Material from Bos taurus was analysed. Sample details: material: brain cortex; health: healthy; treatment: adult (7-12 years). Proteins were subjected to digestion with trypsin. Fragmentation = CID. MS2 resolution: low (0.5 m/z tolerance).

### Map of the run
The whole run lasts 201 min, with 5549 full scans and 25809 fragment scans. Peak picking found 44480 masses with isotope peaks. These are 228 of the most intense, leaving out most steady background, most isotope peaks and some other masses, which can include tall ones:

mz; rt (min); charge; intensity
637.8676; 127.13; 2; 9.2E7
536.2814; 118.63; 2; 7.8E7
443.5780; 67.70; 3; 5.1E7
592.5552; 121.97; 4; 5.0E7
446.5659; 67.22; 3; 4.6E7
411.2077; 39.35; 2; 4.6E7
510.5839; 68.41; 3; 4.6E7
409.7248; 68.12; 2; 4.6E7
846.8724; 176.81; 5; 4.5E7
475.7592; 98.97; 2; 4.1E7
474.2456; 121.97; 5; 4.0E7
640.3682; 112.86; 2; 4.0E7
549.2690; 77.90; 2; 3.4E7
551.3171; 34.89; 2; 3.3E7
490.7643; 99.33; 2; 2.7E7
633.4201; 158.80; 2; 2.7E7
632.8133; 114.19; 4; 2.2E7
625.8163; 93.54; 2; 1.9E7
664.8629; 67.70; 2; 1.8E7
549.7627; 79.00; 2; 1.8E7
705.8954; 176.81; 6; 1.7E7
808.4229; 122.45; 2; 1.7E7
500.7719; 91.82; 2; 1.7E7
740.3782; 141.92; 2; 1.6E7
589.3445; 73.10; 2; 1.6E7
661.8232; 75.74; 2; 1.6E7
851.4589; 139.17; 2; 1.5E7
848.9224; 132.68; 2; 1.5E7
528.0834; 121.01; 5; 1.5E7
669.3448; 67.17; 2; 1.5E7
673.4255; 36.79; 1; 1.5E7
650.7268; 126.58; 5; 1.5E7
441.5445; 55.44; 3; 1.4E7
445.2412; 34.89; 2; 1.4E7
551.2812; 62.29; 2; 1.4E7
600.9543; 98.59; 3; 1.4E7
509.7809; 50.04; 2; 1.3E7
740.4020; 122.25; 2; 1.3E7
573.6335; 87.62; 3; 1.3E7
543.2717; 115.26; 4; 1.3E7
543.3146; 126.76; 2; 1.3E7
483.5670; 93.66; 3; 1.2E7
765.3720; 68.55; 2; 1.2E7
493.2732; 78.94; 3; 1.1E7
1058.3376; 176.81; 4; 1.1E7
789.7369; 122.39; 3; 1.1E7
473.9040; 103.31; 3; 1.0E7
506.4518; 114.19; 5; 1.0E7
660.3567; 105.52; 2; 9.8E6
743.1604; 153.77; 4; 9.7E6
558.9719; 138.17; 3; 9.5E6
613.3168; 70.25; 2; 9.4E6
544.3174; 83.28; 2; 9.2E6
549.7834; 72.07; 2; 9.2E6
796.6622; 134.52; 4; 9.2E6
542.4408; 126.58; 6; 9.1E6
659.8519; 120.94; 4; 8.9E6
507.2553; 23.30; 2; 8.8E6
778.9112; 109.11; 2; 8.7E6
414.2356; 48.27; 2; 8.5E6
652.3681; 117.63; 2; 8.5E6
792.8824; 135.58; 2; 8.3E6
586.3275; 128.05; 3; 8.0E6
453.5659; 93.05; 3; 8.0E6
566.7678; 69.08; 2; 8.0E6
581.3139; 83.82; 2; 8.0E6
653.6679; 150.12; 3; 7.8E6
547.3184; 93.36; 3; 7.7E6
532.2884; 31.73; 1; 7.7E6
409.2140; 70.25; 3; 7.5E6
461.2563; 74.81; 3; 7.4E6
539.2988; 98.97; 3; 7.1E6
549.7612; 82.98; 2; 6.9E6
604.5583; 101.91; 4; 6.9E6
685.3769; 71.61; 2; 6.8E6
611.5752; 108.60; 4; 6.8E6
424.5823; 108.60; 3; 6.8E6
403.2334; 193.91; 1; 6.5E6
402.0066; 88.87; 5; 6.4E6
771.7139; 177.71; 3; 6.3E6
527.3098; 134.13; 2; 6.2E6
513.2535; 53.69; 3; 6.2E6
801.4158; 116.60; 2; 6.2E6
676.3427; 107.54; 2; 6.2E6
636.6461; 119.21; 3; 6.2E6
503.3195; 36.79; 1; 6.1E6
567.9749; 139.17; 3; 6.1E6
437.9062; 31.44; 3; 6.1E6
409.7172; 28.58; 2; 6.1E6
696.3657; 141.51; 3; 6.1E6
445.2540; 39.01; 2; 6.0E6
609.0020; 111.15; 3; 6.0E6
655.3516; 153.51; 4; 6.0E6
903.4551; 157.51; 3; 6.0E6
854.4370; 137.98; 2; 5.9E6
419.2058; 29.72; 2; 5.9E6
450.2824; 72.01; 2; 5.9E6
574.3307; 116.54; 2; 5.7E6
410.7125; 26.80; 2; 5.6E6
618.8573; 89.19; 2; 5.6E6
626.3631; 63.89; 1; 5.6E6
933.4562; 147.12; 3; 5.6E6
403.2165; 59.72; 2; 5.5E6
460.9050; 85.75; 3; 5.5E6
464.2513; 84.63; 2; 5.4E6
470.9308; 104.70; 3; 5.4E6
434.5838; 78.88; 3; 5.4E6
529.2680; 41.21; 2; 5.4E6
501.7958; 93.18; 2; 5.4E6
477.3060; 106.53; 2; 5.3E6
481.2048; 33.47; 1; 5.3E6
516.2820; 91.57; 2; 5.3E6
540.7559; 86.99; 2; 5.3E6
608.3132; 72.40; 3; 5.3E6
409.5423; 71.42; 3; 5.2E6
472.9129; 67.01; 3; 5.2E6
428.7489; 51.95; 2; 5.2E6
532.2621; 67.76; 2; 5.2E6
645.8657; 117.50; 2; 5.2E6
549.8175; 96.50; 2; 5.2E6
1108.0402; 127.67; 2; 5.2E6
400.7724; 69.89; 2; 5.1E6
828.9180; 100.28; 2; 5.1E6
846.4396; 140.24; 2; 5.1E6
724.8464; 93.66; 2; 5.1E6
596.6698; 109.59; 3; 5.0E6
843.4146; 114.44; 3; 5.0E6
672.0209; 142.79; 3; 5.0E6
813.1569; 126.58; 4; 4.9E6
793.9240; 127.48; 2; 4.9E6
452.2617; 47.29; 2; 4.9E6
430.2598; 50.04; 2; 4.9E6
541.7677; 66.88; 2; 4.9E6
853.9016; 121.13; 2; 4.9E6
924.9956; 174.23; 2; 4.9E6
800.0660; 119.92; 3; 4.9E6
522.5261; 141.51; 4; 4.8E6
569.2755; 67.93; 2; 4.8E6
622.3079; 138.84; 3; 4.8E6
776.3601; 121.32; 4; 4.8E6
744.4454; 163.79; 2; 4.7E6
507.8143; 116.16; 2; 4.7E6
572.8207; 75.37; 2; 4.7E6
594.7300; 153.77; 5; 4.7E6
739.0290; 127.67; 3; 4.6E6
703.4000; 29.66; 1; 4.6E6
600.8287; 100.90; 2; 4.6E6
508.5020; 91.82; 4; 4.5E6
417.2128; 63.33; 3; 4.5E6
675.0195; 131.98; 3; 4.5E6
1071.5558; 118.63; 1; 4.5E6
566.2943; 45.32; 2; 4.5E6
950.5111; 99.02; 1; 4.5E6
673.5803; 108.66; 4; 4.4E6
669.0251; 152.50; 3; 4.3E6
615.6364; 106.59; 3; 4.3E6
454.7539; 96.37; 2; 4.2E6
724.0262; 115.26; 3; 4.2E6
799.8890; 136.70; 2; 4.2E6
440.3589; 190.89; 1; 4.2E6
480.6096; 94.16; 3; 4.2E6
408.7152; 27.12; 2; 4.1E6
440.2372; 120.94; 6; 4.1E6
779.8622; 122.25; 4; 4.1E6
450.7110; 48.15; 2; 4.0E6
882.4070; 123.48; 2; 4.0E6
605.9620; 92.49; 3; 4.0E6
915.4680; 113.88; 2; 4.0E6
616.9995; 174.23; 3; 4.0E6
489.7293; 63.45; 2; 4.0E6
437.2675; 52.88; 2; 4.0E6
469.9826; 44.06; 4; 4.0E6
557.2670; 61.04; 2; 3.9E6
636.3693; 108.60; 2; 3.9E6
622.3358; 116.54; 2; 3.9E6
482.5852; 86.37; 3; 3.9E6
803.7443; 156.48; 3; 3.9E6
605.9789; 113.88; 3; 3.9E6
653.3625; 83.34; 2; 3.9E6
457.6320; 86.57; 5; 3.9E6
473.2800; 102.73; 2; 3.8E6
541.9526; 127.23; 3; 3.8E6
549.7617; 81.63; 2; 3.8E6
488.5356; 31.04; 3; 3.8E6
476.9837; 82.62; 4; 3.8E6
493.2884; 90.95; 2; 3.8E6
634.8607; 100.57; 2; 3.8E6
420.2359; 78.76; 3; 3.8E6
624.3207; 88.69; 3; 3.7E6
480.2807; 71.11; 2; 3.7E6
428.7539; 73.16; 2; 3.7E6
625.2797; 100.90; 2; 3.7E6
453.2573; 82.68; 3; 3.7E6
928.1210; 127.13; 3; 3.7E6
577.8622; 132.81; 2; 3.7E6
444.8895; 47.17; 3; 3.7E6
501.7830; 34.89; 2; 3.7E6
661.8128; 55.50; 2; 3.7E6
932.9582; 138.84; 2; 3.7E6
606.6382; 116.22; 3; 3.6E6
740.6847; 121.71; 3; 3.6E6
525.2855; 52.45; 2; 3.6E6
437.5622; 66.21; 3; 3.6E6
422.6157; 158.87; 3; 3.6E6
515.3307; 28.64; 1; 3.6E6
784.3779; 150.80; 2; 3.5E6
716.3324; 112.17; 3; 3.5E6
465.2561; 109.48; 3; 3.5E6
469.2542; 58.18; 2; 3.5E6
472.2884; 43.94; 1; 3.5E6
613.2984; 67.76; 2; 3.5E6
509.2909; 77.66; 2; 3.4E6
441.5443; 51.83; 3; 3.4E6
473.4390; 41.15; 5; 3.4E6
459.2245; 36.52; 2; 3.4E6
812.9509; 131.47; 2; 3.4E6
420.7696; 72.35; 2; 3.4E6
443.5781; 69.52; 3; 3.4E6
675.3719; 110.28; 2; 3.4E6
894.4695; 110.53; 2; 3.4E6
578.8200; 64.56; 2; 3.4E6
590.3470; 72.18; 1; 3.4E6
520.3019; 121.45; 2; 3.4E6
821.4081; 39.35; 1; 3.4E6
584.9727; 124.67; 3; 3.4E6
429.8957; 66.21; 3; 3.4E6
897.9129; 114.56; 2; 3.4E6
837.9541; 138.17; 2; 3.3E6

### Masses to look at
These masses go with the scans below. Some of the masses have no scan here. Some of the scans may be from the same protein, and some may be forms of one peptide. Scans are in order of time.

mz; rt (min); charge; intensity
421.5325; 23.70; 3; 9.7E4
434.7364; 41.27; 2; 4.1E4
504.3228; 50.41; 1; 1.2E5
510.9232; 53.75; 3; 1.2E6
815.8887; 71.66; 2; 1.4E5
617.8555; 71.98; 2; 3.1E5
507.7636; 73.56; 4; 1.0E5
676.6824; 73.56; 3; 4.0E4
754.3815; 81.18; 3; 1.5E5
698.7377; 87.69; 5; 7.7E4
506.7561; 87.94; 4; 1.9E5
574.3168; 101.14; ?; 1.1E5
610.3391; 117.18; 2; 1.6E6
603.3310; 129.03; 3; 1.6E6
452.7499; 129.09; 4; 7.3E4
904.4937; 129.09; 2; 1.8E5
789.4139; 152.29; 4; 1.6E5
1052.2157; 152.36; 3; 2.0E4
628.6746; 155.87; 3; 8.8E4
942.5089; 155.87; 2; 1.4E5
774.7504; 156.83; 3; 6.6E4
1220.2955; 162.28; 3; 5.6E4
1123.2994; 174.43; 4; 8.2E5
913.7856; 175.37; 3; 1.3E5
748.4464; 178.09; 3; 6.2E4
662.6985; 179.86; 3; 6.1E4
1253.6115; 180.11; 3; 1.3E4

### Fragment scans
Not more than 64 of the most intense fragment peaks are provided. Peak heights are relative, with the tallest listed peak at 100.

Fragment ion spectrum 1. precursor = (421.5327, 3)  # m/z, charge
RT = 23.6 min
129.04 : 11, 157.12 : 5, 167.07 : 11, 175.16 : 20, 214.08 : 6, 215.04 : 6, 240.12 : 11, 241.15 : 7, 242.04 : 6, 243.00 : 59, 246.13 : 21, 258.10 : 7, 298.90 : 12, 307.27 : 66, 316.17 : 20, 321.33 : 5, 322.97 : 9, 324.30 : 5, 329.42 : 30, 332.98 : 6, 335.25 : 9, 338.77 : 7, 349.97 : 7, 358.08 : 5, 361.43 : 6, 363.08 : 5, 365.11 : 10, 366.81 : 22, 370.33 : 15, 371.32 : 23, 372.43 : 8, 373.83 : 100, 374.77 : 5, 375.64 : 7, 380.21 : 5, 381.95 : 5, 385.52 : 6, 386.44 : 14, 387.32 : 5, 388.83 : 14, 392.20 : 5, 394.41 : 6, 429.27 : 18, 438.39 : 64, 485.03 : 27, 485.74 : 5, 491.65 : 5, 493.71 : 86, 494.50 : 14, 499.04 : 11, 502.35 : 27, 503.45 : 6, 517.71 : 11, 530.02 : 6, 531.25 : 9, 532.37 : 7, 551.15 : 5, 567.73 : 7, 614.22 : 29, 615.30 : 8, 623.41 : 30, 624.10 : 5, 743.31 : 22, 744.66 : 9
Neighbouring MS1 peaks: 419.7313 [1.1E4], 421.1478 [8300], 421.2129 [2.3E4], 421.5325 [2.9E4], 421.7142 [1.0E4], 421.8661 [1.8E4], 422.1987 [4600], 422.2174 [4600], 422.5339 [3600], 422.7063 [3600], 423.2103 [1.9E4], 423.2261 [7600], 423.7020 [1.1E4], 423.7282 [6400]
ID: QMQEDEQKAR
Reliability: confident
Not ruled out: none close
Protein: Paralemmin-1 (PALM, F1N3Q4)
What each peak is:
| m/z | ion |
|---|---|
| 373.83 | y6++ |
| 438.39 | y7++ |
| 243.00 | b2-NH3+ |
| 614.22 | b5-H2O+ or y5-NH3+ |
| 502.35 | y4+ or y8++ |
| 743.31 | b6-H2O+ |
| 246.13 | y2+ |
| 316.17 | y5++ |
| 175.16 | y1+ |
| 567.73 | y9++ |
| 157.12 | y1-H2O+ |

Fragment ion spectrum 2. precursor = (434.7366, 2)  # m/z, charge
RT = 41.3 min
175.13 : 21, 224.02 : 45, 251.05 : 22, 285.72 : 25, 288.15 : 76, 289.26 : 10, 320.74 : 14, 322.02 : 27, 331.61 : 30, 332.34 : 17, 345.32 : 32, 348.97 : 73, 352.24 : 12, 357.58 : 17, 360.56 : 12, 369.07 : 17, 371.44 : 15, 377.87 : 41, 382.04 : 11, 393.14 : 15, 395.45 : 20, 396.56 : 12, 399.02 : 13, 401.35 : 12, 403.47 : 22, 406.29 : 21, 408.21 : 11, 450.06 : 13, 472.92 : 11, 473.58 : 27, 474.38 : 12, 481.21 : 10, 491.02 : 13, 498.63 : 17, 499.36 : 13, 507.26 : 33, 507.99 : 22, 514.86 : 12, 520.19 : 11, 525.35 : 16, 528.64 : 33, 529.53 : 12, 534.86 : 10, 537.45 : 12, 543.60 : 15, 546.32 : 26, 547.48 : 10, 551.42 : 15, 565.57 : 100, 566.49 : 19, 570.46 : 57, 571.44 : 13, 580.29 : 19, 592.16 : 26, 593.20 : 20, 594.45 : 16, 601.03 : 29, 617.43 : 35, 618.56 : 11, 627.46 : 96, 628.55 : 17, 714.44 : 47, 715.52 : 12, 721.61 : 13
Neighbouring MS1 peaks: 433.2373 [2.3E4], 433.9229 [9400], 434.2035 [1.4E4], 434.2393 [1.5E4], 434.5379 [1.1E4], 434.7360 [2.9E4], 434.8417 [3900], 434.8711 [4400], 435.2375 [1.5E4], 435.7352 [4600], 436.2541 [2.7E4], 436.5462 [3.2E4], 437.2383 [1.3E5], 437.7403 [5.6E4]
ID: GPSGPQGIR
Reliability: confident
Not ruled out: none close
Protein: Collagen alpha-2(I) chain (COL1A2, P02465)
What each peak is:
| m/z | ion |
|---|---|
| 627.46 | y6+ |
| 288.15 | y2+ |
| 570.46 | y5+ |
| 714.44 | y7+ |
| 507.26 | b6-NH3+ |
| 345.32 | y3+ |
| 175.13 | y1+ |
| 628.55 | y6+ M+1 |
| 571.44 | y5+ M+1 |
| 715.52 | y7+ M+1 |

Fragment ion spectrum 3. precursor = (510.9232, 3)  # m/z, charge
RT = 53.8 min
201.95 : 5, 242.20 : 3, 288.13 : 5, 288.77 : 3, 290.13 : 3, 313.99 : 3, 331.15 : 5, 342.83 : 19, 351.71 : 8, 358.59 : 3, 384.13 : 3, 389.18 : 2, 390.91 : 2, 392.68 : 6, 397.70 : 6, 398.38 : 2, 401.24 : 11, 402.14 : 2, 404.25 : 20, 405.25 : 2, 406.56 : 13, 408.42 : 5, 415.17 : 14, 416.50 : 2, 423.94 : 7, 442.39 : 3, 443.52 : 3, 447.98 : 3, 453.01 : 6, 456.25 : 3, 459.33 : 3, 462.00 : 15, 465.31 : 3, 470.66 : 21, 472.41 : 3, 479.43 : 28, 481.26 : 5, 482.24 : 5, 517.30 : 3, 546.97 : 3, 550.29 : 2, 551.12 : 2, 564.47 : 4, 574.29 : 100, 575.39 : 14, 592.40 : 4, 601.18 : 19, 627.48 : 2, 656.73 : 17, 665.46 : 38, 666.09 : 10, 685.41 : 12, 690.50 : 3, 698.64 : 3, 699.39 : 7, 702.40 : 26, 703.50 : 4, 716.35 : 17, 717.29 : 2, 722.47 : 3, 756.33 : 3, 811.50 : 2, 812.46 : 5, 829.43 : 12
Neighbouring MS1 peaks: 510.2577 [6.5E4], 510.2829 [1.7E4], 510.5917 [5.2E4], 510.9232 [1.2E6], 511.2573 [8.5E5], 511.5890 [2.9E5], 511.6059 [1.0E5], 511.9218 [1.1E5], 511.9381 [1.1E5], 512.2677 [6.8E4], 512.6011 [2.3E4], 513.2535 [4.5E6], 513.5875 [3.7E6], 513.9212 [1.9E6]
ID: SNEKEQIQGLNDR
Reliability: leaning
Not ruled out: SNEKEQLQGLNDR (doubtful)
Leucine and isoleucine cannot be told apart here.
Protein: Neurofilament medium polypeptide (NEFM, O77788)
What each peak is under the best match:
| m/z | ion |
|---|---|
| 574.29 | y5+ |
| 665.46 | y11++ |
| 479.43 | b8++ |
| 702.40 | y6+ |
| 404.25 | y3+ |
| 601.18 | y10++ |
| 342.83 | y6-H2O++ |
| 716.35 | b6+ |
| 575.39 | y5+ M+1 |
| 415.17 | b7++ |
| 829.43 | b7+ |
| 401.24 | y10+++ |
| 351.71 | y6++ |
| 331.15 | b3+ |
| 703.50 | y6+ M+1 |
| 517.30 | y4+ |
| 459.33 | b4+ |
| 722.47 | y12++ |
| 290.13 | y2+ |
| 472.41 | y8++ |
| 405.25 | y3+ M+1 |
| 717.29 | b6+ M+1 |

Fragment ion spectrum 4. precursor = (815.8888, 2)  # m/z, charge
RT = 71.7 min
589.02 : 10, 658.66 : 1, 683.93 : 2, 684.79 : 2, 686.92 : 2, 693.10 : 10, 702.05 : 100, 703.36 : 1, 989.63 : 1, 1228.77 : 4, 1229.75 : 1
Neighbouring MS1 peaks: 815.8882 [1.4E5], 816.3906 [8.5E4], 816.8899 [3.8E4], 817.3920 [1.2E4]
ID: EELASGDSLSPDPWK
Reliability: tentative
Not ruled out: none close
Protein: Afadin (AFDN, A0A3Q1M9W3), if the peptide is right
What each peak is:
| m/z | ion |
|---|---|
| 702.05 | b7+ |

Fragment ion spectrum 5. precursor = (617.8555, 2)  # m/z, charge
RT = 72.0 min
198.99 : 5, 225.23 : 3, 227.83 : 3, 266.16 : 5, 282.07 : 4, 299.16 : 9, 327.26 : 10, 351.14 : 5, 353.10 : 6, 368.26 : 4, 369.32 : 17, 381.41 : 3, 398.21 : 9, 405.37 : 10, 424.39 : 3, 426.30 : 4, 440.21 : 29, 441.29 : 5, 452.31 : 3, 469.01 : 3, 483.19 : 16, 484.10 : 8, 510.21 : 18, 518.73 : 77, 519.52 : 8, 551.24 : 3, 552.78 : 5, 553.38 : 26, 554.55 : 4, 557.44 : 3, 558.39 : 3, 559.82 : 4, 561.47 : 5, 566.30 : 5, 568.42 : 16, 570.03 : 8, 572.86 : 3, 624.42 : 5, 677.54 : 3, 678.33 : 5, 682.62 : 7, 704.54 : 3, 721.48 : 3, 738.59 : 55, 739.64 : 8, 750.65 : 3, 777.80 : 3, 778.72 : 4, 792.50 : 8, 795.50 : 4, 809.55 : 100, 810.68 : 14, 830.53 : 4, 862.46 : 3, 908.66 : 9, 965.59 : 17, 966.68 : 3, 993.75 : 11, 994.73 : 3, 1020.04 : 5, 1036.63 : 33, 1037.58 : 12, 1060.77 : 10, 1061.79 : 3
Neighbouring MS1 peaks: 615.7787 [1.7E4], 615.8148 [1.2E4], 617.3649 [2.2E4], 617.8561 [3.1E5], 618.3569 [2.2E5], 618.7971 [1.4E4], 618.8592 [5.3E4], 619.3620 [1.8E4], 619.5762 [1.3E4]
ID: RVATAAPAAPGPR
Reliability: fairly confident
Not ruled out: none close
Protein: Cysteine desulfurase (NFS1, A5PKG4)
What each peak is:
| m/z | ion |
|---|---|
| 809.55 | b9+ |
| 738.59 | b8+ |
| 553.38 | b6-NH3+ |
| 568.42 | y6+ |
| 810.68 | b9+ M+1 |
| 327.26 | b3+ |
| 1060.77 | b12+ |
| 405.37 | b9++ |
| 299.16 | a3+ |
| 908.66 | y10+ |
| 792.50 | b9-NH3+ |
| 739.64 | b8+ M+1 |
| 554.55 | b6-NH3+ M+1 |
| 426.30 | y4+ |
| 721.48 | b8-NH3+ |

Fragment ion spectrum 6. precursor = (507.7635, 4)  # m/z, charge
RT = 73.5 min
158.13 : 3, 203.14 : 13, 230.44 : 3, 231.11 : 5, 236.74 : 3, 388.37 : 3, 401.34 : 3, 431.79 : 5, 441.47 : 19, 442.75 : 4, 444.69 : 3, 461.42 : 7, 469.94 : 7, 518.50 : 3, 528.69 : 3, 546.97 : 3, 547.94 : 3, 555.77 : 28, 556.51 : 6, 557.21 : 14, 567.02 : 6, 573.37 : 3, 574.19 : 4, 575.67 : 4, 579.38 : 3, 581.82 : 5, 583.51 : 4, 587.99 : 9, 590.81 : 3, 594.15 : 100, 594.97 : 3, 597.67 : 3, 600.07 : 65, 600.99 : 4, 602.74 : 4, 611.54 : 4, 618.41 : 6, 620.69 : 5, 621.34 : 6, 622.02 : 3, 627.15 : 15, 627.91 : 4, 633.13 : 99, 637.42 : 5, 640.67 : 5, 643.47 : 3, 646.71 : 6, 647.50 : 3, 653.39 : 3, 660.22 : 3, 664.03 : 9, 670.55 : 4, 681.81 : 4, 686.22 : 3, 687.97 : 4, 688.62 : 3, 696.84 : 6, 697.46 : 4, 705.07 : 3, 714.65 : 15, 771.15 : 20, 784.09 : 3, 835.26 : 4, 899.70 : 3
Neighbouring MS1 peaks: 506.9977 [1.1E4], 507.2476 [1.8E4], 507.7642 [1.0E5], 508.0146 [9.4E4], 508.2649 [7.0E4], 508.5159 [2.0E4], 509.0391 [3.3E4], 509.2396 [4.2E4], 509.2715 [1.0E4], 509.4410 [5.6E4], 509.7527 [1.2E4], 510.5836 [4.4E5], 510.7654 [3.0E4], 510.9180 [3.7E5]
ID: MVEKITSEGGDGATKYITK
Reliability: confident
Not ruled out: none close
Protein: Neurofilament medium polypeptide (NEFM, O77788)
What each peak is:
| m/z | ion |
|---|---|
| 633.13 | y18+++ |
| 600.07 | y17+++ |
| 555.77 | y11++ |
| 771.15 | y15++ |
| 441.47 | y8++ |
| 627.15 | y18-H2O+++ |
| 714.65 | y14++ |
| 557.21 | y16+++ |
| 203.14 | a2+ |
| 664.03 | y13++ |

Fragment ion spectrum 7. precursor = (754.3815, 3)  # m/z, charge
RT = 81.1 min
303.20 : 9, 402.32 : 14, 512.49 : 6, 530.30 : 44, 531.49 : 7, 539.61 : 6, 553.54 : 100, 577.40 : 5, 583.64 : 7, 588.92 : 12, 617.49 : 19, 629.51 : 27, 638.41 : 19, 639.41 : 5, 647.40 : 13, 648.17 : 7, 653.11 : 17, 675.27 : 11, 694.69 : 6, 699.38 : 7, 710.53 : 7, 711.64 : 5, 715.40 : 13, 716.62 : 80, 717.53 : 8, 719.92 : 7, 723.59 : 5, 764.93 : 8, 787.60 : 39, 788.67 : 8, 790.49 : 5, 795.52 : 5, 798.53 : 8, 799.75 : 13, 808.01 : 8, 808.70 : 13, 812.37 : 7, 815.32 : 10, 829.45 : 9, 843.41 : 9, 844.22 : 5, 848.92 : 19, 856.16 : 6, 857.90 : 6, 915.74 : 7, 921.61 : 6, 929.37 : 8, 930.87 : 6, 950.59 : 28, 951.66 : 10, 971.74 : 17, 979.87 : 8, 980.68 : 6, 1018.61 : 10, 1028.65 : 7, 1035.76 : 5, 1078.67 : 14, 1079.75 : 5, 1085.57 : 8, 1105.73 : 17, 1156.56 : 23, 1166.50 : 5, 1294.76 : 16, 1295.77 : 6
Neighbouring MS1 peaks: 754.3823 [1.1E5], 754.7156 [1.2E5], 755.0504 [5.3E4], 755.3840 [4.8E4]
ID: QPAPKPEPSYSEYASVQVQR
Reliability: fairly confident
Not ruled out: none close
Protein: Tyrosine-protein phosphatase non-receptor type substrate 1 (SIRPA, O46631)
What each peak is:
| m/z | ion |
|---|---|
| 716.62 | y6+ |
| 530.30 | y4+ |
| 787.60 | y7+ |
| 950.59 | y8+ |
| 629.51 | y5+ |
| 402.32 | y3+ |
| 647.40 | b12-H2O++ |
| 951.66 | y8+ M+1 |
| 1018.61 | y18++ |
| 303.20 | y2+ |
| 788.67 | y7+ M+1 |
| 808.01 | b15-H2O++ |
| 717.53 | y6+ M+1 |
| 699.38 | y6-NH3+ |
| 531.49 | y4+ M+1 |
| 930.87 | b17++ |
| 921.61 | b17-H2O++ |
| 512.49 | y4-H2O+ |
| 1166.50 | y10+ |

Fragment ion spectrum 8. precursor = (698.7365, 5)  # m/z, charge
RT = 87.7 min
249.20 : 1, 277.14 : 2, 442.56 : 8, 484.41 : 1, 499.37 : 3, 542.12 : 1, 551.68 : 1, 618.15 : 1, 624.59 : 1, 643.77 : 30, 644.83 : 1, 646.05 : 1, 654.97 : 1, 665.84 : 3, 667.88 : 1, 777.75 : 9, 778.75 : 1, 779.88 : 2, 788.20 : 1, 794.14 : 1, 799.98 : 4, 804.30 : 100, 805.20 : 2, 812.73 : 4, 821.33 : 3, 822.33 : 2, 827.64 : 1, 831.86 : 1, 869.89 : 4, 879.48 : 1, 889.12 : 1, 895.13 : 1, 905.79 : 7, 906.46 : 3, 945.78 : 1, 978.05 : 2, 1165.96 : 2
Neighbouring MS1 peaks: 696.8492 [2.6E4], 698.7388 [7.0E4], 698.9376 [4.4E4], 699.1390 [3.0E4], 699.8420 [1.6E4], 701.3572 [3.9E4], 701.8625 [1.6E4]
ID: FEPGQSHAGVVQYSHNQMQEHVDLRDPNIR as its M+1 isotope
Reliability: tentative
Not ruled out: FEPGQSHAGVVQYSHNQMQ(+0.98)EHVDLRDPNIR (doubtful); FEPGQSHAGVVQYSHNQ(+0.98)MQEHVDLRDPNIR (doubtful)
Protein: Collagen alpha-1(VI) chain (COL6A1, E1BI98), if the peptide is right
What each peak is under the best match:
| m/z | ion |
|---|---|
| 804.30 | b15-H2O++ or b15-NH3++ |
| 442.56 | y7++ |
| 869.89 | b16++ |
| 812.73 | b15++ |
| 499.37 | y4+ |
| 277.14 | b2+ |

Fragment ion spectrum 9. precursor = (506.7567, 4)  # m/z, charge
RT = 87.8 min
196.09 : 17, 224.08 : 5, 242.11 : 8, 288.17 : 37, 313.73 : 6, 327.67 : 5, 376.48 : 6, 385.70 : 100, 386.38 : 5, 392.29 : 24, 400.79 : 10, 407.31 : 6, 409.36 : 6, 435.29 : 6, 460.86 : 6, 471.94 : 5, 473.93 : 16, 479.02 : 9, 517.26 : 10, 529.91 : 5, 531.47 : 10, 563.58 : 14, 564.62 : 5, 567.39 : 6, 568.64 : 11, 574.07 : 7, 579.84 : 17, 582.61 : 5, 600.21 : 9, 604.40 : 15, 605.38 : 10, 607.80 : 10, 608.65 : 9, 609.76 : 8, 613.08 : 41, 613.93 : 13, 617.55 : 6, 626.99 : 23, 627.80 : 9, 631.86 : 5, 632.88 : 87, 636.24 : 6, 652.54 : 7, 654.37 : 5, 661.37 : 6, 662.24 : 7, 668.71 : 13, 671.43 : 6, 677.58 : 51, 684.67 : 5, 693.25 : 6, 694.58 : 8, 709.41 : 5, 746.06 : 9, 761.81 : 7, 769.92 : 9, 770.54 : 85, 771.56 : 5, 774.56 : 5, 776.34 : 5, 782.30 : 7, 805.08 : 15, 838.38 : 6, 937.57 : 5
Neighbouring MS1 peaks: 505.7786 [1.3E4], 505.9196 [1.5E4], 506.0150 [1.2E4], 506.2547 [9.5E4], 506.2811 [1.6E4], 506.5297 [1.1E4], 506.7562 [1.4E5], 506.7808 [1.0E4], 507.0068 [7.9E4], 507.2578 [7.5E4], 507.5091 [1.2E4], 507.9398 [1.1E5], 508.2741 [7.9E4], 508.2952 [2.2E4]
ID: KGYNAHEYYDRLPELR
Reliability: confident
Not ruled out: none close
Protein: Glycogen phosphorylase, brain form (PYGB, Q3B7M9)
What each peak is:
| m/z | ion |
|---|---|
| 632.88 | y15+++ |
| 677.58 | y10++ |
| 613.08 | y9++ |
| 288.17 | y2+ |
| 579.84 | b14+++ |
| 563.58 | b9++ |
| 517.26 | b5-NH3+ |
| 531.47 | y8++ |
| 400.79 | b7++ |
| 746.06 | y11++ |
| 782.30 | b7-H2O+ |
| 838.38 | y13++ |
| 671.43 | b6+ |

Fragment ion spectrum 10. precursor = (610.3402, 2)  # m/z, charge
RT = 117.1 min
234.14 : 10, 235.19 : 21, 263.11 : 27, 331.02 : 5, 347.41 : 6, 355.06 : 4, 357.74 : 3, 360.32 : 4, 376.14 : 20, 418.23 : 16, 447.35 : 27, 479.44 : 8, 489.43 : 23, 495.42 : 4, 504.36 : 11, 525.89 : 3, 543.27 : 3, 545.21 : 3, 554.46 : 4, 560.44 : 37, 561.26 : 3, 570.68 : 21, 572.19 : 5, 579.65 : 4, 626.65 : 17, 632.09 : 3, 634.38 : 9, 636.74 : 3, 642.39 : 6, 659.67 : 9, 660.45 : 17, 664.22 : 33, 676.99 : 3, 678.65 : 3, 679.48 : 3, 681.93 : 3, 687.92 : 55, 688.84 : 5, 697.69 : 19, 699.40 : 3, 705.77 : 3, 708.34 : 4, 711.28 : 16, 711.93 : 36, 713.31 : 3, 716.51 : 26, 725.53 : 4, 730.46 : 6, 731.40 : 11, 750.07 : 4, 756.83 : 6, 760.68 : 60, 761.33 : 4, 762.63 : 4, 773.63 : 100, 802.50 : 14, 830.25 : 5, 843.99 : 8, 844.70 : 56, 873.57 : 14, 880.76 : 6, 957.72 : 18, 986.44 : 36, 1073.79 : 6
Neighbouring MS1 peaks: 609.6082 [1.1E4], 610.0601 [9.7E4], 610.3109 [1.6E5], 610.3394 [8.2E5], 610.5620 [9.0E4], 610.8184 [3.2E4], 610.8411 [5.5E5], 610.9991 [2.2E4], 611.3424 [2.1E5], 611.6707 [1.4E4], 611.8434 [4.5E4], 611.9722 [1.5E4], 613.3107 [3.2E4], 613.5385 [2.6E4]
ID: DFLAGGVAAAISK
Reliability: confident
Not ruled out: none close
Protein: ADP/ATP translocase 1 (SLC25A4, P02722) (or a close relative)
What each peak is:
| m/z | ion |
|---|---|
| 773.63 | y9+ |
| 844.70 | y10+ |
| 560.44 | y6+ |
| 447.35 | b4+ |
| 263.11 | b2+ |
| 716.51 | y8+ |
| 489.43 | y5+ |
| 235.19 | a2+ |
| 376.14 | b3+ |
| 957.72 | y11+ |
| 660.45 | b7+ |
| 418.23 | y4+ |
| 873.57 | b10+ |
| 802.50 | b9+ |
| 731.40 | b8+ |
| 504.36 | b5+ |
| 234.14 | y2+ |
| 659.67 | y7+ |
| 479.44 | y11++ |
| 1073.79 | b12+ |
| 347.41 | y3+ |

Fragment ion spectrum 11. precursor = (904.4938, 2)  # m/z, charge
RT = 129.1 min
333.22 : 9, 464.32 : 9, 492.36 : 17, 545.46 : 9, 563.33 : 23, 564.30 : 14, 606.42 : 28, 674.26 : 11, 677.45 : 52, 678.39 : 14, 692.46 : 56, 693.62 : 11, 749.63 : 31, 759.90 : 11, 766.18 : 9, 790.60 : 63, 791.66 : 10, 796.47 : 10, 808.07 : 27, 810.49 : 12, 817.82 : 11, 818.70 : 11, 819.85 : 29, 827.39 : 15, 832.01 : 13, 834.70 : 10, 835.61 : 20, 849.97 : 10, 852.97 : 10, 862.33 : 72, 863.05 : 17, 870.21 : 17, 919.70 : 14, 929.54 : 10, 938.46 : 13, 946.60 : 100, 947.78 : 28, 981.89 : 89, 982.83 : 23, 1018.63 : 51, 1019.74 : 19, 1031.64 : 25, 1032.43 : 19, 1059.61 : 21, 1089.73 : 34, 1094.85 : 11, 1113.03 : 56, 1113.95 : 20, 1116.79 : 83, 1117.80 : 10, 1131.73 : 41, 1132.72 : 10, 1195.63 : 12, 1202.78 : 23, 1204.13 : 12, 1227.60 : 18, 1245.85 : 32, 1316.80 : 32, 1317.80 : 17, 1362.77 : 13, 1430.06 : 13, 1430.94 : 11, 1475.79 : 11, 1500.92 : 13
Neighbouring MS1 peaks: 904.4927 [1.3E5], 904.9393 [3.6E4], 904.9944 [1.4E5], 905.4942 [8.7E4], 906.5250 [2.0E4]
ID: VAHALAEGLGVIAC(+57.02)IGEK
Reliability: confident
Not ruled out: none close
Protein: Triosephosphate isomerase (TPI1, Q5E956)
What each peak is:
| m/z | ion |
|---|---|
| 946.60 | y9+ |
| 1116.79 | y11+ |
| 790.60 | y7+ |
| 692.46 | b7+ |
| 677.45 | y6+ |
| 1018.63 | b11+ |
| 1131.73 | b12+ |
| 1316.80 | y13+ |
| 1245.85 | y12+ |
| 749.63 | b8+ |
| 947.78 | y9+ M+1 |
| 606.42 | y5+ |
| 563.33 | b6+ |
| 1202.78 | b13+ |
| 1059.61 | y10+ |
| 1019.74 | b11+ M+1 |
| 492.36 | b5+ |
| 1317.80 | y13+ M+1 |
| 678.39 | y6+ M+1 |
| 919.70 | b10+ |
| 1500.92 | y15+ |
| 1362.77 | b14+ |
| 1475.79 | b15+ |
| 693.62 | b7+ M+1 |
| 791.66 | y7+ M+1 |
| 1117.80 | y11+ M+1 |
| 1132.72 | b12+ M+1 |
| 929.54 | y9-NH3+ |
| 333.22 | y3+ |
| 545.46 | b6-H2O+ |
| 464.32 | a5+ |

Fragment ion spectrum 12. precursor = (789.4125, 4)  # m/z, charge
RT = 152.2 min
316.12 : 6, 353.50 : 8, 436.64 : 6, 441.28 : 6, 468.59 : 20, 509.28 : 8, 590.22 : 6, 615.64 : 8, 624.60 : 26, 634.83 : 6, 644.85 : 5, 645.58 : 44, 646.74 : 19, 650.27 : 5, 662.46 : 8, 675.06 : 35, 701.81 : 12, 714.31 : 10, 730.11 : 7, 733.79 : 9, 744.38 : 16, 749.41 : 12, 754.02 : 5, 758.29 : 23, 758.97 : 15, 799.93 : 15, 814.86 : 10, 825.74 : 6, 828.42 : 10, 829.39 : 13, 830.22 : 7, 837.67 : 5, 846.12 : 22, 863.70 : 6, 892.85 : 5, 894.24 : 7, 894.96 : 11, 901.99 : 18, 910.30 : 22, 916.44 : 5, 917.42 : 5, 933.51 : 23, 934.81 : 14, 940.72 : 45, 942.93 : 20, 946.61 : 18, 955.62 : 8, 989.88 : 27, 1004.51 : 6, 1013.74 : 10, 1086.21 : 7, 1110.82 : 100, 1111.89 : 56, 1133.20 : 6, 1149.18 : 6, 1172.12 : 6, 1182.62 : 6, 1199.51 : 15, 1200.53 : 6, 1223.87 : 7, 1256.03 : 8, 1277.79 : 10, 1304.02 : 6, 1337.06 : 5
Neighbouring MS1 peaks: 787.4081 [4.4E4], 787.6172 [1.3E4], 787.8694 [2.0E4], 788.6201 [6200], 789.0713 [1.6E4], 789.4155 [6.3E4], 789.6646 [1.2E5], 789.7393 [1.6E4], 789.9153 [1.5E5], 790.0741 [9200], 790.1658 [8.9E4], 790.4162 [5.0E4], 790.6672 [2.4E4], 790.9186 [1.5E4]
ID: TSFETFPDKVAIQLNDTHPALAIPELMR
Reliability: confident
Not ruled out: none close
Protein: Glycogen phosphorylase, brain form (PYGB, Q3B7M9)
What each peak is:
| m/z | ion |
|---|---|
| 1110.82 | y10+ |
| 1111.89 | y10+ M+1 |
| 940.72 | y25+++ |
| 645.58 | y5+ |
| 675.06 | y12++ |
| 989.88 | y26+++ |
| 624.60 | y11++ |
| 846.12 | y15++ |
| 910.30 | y16++ |
| 942.93 | y8+ |
| 646.74 | y5+ M+1 |
| 744.38 | y20+++ |
| 1199.51 | b22++ |
| 799.93 | b22+++ |
| 829.39 | y7+ |
| 701.81 | y19+++ |
| 1013.74 | y9+ |
| 1256.03 | b23++ |
| 1223.87 | b11+ |
| 830.22 | y7+ M+1 |

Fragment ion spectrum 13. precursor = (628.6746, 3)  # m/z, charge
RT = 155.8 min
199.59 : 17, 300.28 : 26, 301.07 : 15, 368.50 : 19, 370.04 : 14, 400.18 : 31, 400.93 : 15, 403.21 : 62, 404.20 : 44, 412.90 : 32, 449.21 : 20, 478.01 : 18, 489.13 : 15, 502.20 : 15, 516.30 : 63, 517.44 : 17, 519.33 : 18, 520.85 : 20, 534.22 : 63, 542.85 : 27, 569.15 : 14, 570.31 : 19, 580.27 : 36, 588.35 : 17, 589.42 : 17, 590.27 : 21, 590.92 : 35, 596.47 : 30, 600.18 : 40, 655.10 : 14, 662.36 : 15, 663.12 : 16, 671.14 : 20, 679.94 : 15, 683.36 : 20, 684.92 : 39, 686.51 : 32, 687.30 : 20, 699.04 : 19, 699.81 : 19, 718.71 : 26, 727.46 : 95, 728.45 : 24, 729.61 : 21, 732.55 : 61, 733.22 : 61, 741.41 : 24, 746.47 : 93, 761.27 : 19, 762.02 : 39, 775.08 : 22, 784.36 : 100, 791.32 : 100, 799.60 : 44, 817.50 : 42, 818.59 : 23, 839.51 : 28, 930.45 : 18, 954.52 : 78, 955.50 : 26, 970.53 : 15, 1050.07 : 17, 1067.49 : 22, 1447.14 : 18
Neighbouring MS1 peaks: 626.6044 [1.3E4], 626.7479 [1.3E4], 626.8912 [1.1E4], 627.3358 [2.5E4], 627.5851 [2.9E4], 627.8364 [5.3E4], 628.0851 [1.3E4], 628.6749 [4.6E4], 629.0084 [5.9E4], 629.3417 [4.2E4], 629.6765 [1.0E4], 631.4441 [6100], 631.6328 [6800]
ID: WLLLC(+57.02)NPGLAETIVER
Reliability: confident
Not ruled out: none close
Protein: Glycogen phosphorylase, brain form (PYGB, Q3B7M9)
What each peak is:
| m/z | ion |
|---|---|
| 791.32 | b14++ |
| 746.47 | y6+ |
| 954.52 | b8+ |
| 516.30 | y4+ |
| 534.22 | b9++ |
| 403.21 | y3+ |
| 732.55 | b13-H2O++ |
| 817.50 | y7+ |
| 600.18 | y11++ |
| 684.92 | b12++ |
| 686.51 | b5+ |
| 542.85 | y10++ |
| 955.50 | b8+ M+1 |
| 300.28 | b2+ |
| 741.41 | b13++ |
| 818.59 | y7+ M+1 |
| 930.45 | y8+ |
| 478.01 | b8++ |
| 517.44 | y4+ M+1 |
| 970.53 | y9-NH3+ |
| 679.94 | y12++ |

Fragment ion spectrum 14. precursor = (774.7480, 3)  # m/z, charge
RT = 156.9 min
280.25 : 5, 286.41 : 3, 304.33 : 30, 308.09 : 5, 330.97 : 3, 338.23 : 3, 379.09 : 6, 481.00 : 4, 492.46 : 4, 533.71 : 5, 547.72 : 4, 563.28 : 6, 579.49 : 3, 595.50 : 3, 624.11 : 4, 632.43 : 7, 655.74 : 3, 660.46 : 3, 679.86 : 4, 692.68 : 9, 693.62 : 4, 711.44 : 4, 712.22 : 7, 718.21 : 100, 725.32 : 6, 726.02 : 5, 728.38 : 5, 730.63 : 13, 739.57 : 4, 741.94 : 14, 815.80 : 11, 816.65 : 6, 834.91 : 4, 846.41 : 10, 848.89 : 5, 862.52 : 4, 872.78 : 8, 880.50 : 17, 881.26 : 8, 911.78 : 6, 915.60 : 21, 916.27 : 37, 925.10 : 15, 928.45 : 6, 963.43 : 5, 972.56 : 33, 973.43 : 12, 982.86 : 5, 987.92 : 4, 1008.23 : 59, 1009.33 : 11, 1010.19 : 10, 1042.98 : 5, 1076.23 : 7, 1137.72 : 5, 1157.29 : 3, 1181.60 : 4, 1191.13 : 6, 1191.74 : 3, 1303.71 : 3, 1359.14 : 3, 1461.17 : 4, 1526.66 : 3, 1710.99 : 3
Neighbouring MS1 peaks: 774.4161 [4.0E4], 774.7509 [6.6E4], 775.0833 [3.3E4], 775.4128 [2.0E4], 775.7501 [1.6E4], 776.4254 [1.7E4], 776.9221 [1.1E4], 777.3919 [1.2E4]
ID: no reliable match

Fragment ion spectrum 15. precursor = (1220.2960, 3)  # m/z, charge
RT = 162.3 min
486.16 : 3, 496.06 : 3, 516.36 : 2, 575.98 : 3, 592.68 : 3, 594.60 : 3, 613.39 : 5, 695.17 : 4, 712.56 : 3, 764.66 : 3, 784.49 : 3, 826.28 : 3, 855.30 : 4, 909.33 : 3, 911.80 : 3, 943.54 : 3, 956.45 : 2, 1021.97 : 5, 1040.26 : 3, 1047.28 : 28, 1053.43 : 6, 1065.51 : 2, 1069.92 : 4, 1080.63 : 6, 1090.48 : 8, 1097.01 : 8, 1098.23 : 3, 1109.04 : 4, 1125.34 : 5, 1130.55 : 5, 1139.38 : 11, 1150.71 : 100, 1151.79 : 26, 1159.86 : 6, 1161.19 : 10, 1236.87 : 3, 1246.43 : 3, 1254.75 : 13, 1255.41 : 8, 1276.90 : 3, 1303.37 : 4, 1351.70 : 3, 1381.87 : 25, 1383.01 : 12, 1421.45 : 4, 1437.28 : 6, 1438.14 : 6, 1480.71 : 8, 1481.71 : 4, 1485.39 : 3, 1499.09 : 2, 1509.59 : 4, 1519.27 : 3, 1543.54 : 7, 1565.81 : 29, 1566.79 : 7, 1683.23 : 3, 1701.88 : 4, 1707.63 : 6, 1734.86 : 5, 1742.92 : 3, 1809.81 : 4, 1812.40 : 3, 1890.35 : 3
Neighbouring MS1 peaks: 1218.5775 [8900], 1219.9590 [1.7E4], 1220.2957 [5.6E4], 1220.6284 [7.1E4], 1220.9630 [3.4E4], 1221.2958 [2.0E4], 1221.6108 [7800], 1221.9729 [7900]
ID: N(+0.98)NLGELINTLNAAKVPADTEVVC(+57.02)APPTAYIDFAR
Reliability: doubtful
Not ruled out: NNLGELINTLNAAKVPADTEVVC(+57.02)APPTAYIDFAR as its M+1 isotope (doubtful); NN(+0.98)LGELINTLNAAKVPADTEVVC(+57.02)APPTAYIDFAR (doubtful)
Protein: Triosephosphate isomerase (TPI1, Q5E956)
What each peak is under the best match:
| m/z | ion |
|---|---|
| 1150.71 | y10+ |
| 1565.81 | y29++ |
| 1047.28 | y19++ |
| 1151.79 | y10+ M+1 |
| 1381.87 | y12+ |
| 1383.01 | y12+ M+1 |
| 1139.38 | b22++ |
| 1097.01 | y20++ |
| 1090.48 | b21++ |
| 1255.41 | b24++ |
| 1480.71 | y13+ |
| 1438.14 | b28++ |
| 1053.43 | y9+ |
| 1734.86 | b17+ |
| 1481.71 | y13+ M+1 |
| 1809.81 | y16+ |
| 575.98 | y10++ |
| 1742.92 | b33++ |
| 784.49 | y6+ |
| 1065.51 | b10-H2O+ |
| 956.45 | y8+ |

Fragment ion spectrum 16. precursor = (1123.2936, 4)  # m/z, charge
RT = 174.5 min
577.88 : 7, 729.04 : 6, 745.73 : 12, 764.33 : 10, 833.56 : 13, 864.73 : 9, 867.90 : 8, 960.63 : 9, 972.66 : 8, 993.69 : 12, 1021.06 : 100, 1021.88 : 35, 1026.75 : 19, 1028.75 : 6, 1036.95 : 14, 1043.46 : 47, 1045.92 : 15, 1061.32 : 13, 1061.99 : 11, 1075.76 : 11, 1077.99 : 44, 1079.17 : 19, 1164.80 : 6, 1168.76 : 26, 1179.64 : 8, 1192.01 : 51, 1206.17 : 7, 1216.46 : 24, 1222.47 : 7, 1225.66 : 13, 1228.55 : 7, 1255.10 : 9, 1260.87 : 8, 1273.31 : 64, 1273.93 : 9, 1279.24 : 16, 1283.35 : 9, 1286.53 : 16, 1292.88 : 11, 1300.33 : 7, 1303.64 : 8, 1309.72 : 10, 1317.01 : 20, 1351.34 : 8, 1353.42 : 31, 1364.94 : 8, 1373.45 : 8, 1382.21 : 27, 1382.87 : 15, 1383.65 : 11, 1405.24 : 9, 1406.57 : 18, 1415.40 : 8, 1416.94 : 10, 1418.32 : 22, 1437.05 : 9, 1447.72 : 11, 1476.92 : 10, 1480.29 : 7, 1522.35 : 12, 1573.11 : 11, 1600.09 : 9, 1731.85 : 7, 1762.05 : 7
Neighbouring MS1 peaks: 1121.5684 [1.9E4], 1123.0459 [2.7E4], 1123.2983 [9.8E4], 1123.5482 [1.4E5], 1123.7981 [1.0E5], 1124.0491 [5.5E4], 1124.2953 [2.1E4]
ID: GFDPSSPVLHELTFQ(+0.98)AMSYDLLPIENDVYKYETSGIGEAR
Reliability: doubtful
Not ruled out: GFDPSSPVLHELTFQAMSYDLLPIENDVYKYETSGIGEAR as its M+1 isotope (doubtful); GFDPSSPVLHELTFQAMSYDLLPIEN(+0.98)DVYKYETSGIGEAR (doubtful)
Protein: Syntaxin-binding protein 1 (STXBP1, P61763), if the peptide is right
What each peak is under the best match:
| m/z | ion |
|---|---|
| 1021.06 | y18++ |
| 1273.31 | y22++ |
| 1192.01 | y21++ |
| 1077.99 | y19++ |
| 1382.21 | y24++ |
| 1317.01 | y23++ |
| 1225.66 | b22++ |
| 764.33 | b14++ |
| 1273.93 | b23++ |
| 864.73 | b16++ |
| 972.66 | y17++ |

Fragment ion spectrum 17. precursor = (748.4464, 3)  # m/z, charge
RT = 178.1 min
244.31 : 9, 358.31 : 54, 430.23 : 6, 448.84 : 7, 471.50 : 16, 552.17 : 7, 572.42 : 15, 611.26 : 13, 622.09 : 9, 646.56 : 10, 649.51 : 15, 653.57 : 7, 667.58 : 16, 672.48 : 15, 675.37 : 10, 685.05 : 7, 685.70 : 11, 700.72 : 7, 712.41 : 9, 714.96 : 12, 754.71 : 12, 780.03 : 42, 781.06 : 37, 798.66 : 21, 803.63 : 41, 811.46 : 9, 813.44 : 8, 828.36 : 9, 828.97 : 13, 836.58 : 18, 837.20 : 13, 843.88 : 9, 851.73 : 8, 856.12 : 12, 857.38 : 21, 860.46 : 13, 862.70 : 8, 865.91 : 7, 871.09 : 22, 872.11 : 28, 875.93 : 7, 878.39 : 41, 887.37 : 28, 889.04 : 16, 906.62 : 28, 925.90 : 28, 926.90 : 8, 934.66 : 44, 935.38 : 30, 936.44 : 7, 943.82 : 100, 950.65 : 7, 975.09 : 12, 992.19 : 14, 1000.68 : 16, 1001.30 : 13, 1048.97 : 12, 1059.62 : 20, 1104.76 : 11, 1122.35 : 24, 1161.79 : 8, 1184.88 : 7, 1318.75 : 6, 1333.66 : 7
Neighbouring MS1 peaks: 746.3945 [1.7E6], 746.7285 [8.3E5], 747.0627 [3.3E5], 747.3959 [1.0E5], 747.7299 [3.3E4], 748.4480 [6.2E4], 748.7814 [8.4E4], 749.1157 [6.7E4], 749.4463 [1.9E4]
ID: ENALMSLHILPLLLLTLNPK
Reliability: confident
Not ruled out: none close
Protein: NADH-ubiquinone oxidoreductase chain 4 (MT-ND4, P03910)
What each peak is:
| m/z | ion |
|---|---|
| 943.82 | b17++ |
| 358.31 | y3+ |
| 934.66 | b17-H2O++ |
| 780.03 | b14++ |
| 878.39 | b16-H2O++ or b8-H2O+ |
| 887.37 | b16++ |
| 798.66 | y7+ |
| 836.58 | b15++ |
| 1000.68 | b18++ or y18++ |
| 471.50 | y4+ |
| 572.42 | y5+ |
| 1048.97 | y19-H2O++ or b19++ |
| 685.70 | y6+ |
| 1104.76 | b10-H2O+ or y10-NH3+ |
| 646.56 | b6+ |
| 244.31 | y2+ or b2+ |
| 448.84 | b8++ |

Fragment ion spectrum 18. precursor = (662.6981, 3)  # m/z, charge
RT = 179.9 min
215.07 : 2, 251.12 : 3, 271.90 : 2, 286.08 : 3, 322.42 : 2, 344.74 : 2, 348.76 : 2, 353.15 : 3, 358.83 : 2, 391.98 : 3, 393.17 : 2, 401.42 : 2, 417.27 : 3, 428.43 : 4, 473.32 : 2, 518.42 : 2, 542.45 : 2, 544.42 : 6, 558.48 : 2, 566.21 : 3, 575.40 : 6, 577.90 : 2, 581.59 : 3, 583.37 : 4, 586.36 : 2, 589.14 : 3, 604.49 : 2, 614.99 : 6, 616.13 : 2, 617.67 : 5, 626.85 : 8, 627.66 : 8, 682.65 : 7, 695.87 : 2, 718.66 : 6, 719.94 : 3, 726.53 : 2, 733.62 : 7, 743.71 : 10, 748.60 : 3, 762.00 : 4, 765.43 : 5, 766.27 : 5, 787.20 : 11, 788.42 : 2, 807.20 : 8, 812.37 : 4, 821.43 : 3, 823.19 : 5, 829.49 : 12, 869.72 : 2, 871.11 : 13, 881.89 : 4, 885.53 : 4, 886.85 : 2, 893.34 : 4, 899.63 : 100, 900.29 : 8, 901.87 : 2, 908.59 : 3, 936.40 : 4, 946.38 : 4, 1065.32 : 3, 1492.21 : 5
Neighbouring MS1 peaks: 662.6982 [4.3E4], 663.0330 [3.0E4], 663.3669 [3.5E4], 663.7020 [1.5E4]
ID: GMGGAFVLVLYDEIKKFV
Reliability: fairly confident
Not ruled out: none close
Protein: ADP/ATP translocase 1 (SLC25A4, P02722)
What each peak is:
| m/z | ion |
|---|---|
| 899.63 | y16++ |
| 871.11 | y15++ |
| 807.20 | y13++ |
| 577.90 | y9++ |

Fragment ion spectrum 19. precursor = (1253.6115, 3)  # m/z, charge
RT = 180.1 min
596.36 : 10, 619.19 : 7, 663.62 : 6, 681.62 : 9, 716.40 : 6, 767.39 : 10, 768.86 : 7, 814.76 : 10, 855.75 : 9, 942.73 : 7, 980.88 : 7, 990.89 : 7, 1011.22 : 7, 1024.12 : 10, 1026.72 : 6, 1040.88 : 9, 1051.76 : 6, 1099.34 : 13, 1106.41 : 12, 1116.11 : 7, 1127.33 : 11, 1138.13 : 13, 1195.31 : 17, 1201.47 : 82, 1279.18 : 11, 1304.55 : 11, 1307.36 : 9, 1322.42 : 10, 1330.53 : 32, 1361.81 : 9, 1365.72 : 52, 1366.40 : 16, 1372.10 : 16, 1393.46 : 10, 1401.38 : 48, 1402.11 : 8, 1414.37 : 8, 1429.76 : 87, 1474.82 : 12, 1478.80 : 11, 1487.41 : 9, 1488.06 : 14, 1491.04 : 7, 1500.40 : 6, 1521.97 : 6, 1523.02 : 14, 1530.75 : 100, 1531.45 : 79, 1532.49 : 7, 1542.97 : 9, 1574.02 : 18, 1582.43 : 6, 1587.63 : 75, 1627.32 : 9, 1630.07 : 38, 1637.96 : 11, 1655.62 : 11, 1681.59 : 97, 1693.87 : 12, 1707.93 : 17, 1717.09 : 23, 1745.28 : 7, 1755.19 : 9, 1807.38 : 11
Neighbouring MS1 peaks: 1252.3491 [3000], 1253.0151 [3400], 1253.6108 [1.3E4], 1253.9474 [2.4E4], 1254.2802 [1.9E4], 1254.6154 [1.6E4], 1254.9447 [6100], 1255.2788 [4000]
ID: TGPAASTLSDGAAAEALVESSEVAVIGFFKDMESDSAK
Reliability: confident
Not ruled out: none close
Protein: Protein disulfide-isomerase (P4HB, P05307)
What each peak is:
| m/z | ion |
|---|---|
| 1530.75 | y30++ |
| 1681.59 | y33++ |
| 1429.76 | y28++ |
| 1587.63 | y31++ |
| 1365.72 | y26++ |
| 1401.38 | y27++ |
| 1330.53 | y25++ |
| 1717.09 | y34++ |
| 1574.02 | y14+ |
| 1138.13 | y21++ |
| 1474.82 | y13+ |
| 1637.96 | y32++ |
| 1304.55 | y11+ |
| 1024.12 | y19++ |
| 767.39 | y7+ |
| 1487.41 | y29++ |
| 681.62 | b8-H2O+ or y12++ |
| 1361.81 | y12+ |
| 980.88 | y18++ |
| 1521.97 | y30-H2O++ |

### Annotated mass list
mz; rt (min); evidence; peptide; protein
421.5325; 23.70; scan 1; QMQEDEQKAR; PALM
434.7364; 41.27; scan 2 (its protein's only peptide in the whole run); GPSGPQGIR; COL1A2 (rests on one peptide)
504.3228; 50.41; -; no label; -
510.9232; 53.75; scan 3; SNEKEQIQGLNDR (I or L uncertain); NEFM
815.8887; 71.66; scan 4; EELASGDSLSPDPWK (uncertain); AFDN, if the peptide is right
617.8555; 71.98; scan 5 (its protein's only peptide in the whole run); RVATAAPAAPGPR; NFS1 (rests on one peptide)
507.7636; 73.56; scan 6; MVEKITSEGGDGATKYITK; NEFM
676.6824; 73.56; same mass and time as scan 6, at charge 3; MVEKITSEGGDGATKYITK; NEFM
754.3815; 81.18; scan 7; QPAPKPEPSYSEYASVQVQR; SIRPA
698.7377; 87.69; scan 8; FEPGQSHAGVVQYSHNQMQEHVDLRDPNIR as its M+1 isotope (uncertain); COL6A1, if the peptide is right
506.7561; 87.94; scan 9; KGYNAHEYYDRLPELR; PYGB
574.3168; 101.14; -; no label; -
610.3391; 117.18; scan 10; DFLAGGVAAAISK; SLC25A4 (or a close relative)
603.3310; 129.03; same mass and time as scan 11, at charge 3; VAHALAEGLGVIAC(+57.02)IGEK; TPI1
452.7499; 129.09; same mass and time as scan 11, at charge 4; VAHALAEGLGVIAC(+57.02)IGEK; TPI1
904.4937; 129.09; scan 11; VAHALAEGLGVIAC(+57.02)IGEK; TPI1
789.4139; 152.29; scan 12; TSFETFPDKVAIQLNDTHPALAIPELMR; PYGB
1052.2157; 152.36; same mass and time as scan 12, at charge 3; TSFETFPDKVAIQLNDTHPALAIPELMR; PYGB
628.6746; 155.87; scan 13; WLLLC(+57.02)NPGLAETIVER; PYGB
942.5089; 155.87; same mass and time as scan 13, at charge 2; WLLLC(+57.02)NPGLAETIVER; PYGB
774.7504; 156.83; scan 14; no label; -
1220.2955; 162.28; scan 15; N(+0.98)NLGELINTLNAAKVPADTEVVC(+57.02)APPTAYIDFAR (modification uncertain); TPI1
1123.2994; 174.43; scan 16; GFDPSSPVLHELTFQ(+0.98)AMSYDLLPIENDVYKYETSGIGEAR (only a guess); STXBP1, if the peptide is right
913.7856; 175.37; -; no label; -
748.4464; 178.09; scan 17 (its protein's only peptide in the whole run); ENALMSLHILPLLLLTLNPK; MT-ND4 (rests on one peptide)
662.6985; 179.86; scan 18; GMGGAFVLVLYDEIKKFV; SLC25A4
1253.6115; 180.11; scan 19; TGPAASTLSDGAAAEALVESSEVAVIGFFKDMESDSAK; P4HB

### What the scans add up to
- Scans 3 and 6: 2 peptides of Neurofilament medium polypeptide (NEFM, O77788). These scans cover residues 99-111 and 867-885 of its 926 residues.
- Scans 9, 12 and 13: 3 peptides of Glycogen phosphorylase, brain form (PYGB, Q3B7M9). These scans cover residues 325-352, 492-507 and 725-740 of its 843 residues.
- Scans 10 and 18: 2 peptides of ADP/ATP translocase 1 (SLC25A4, P02722). These scans cover residues 11-23 and 281-298 of its 298 residues. 1 of the peptides could also come from a close relative.
- Scans 11 and 15: 2 peptides of Triosephosphate isomerase (TPI1, Q5E956). These scans cover residues 20-53 and 114-131 of its 249 residues.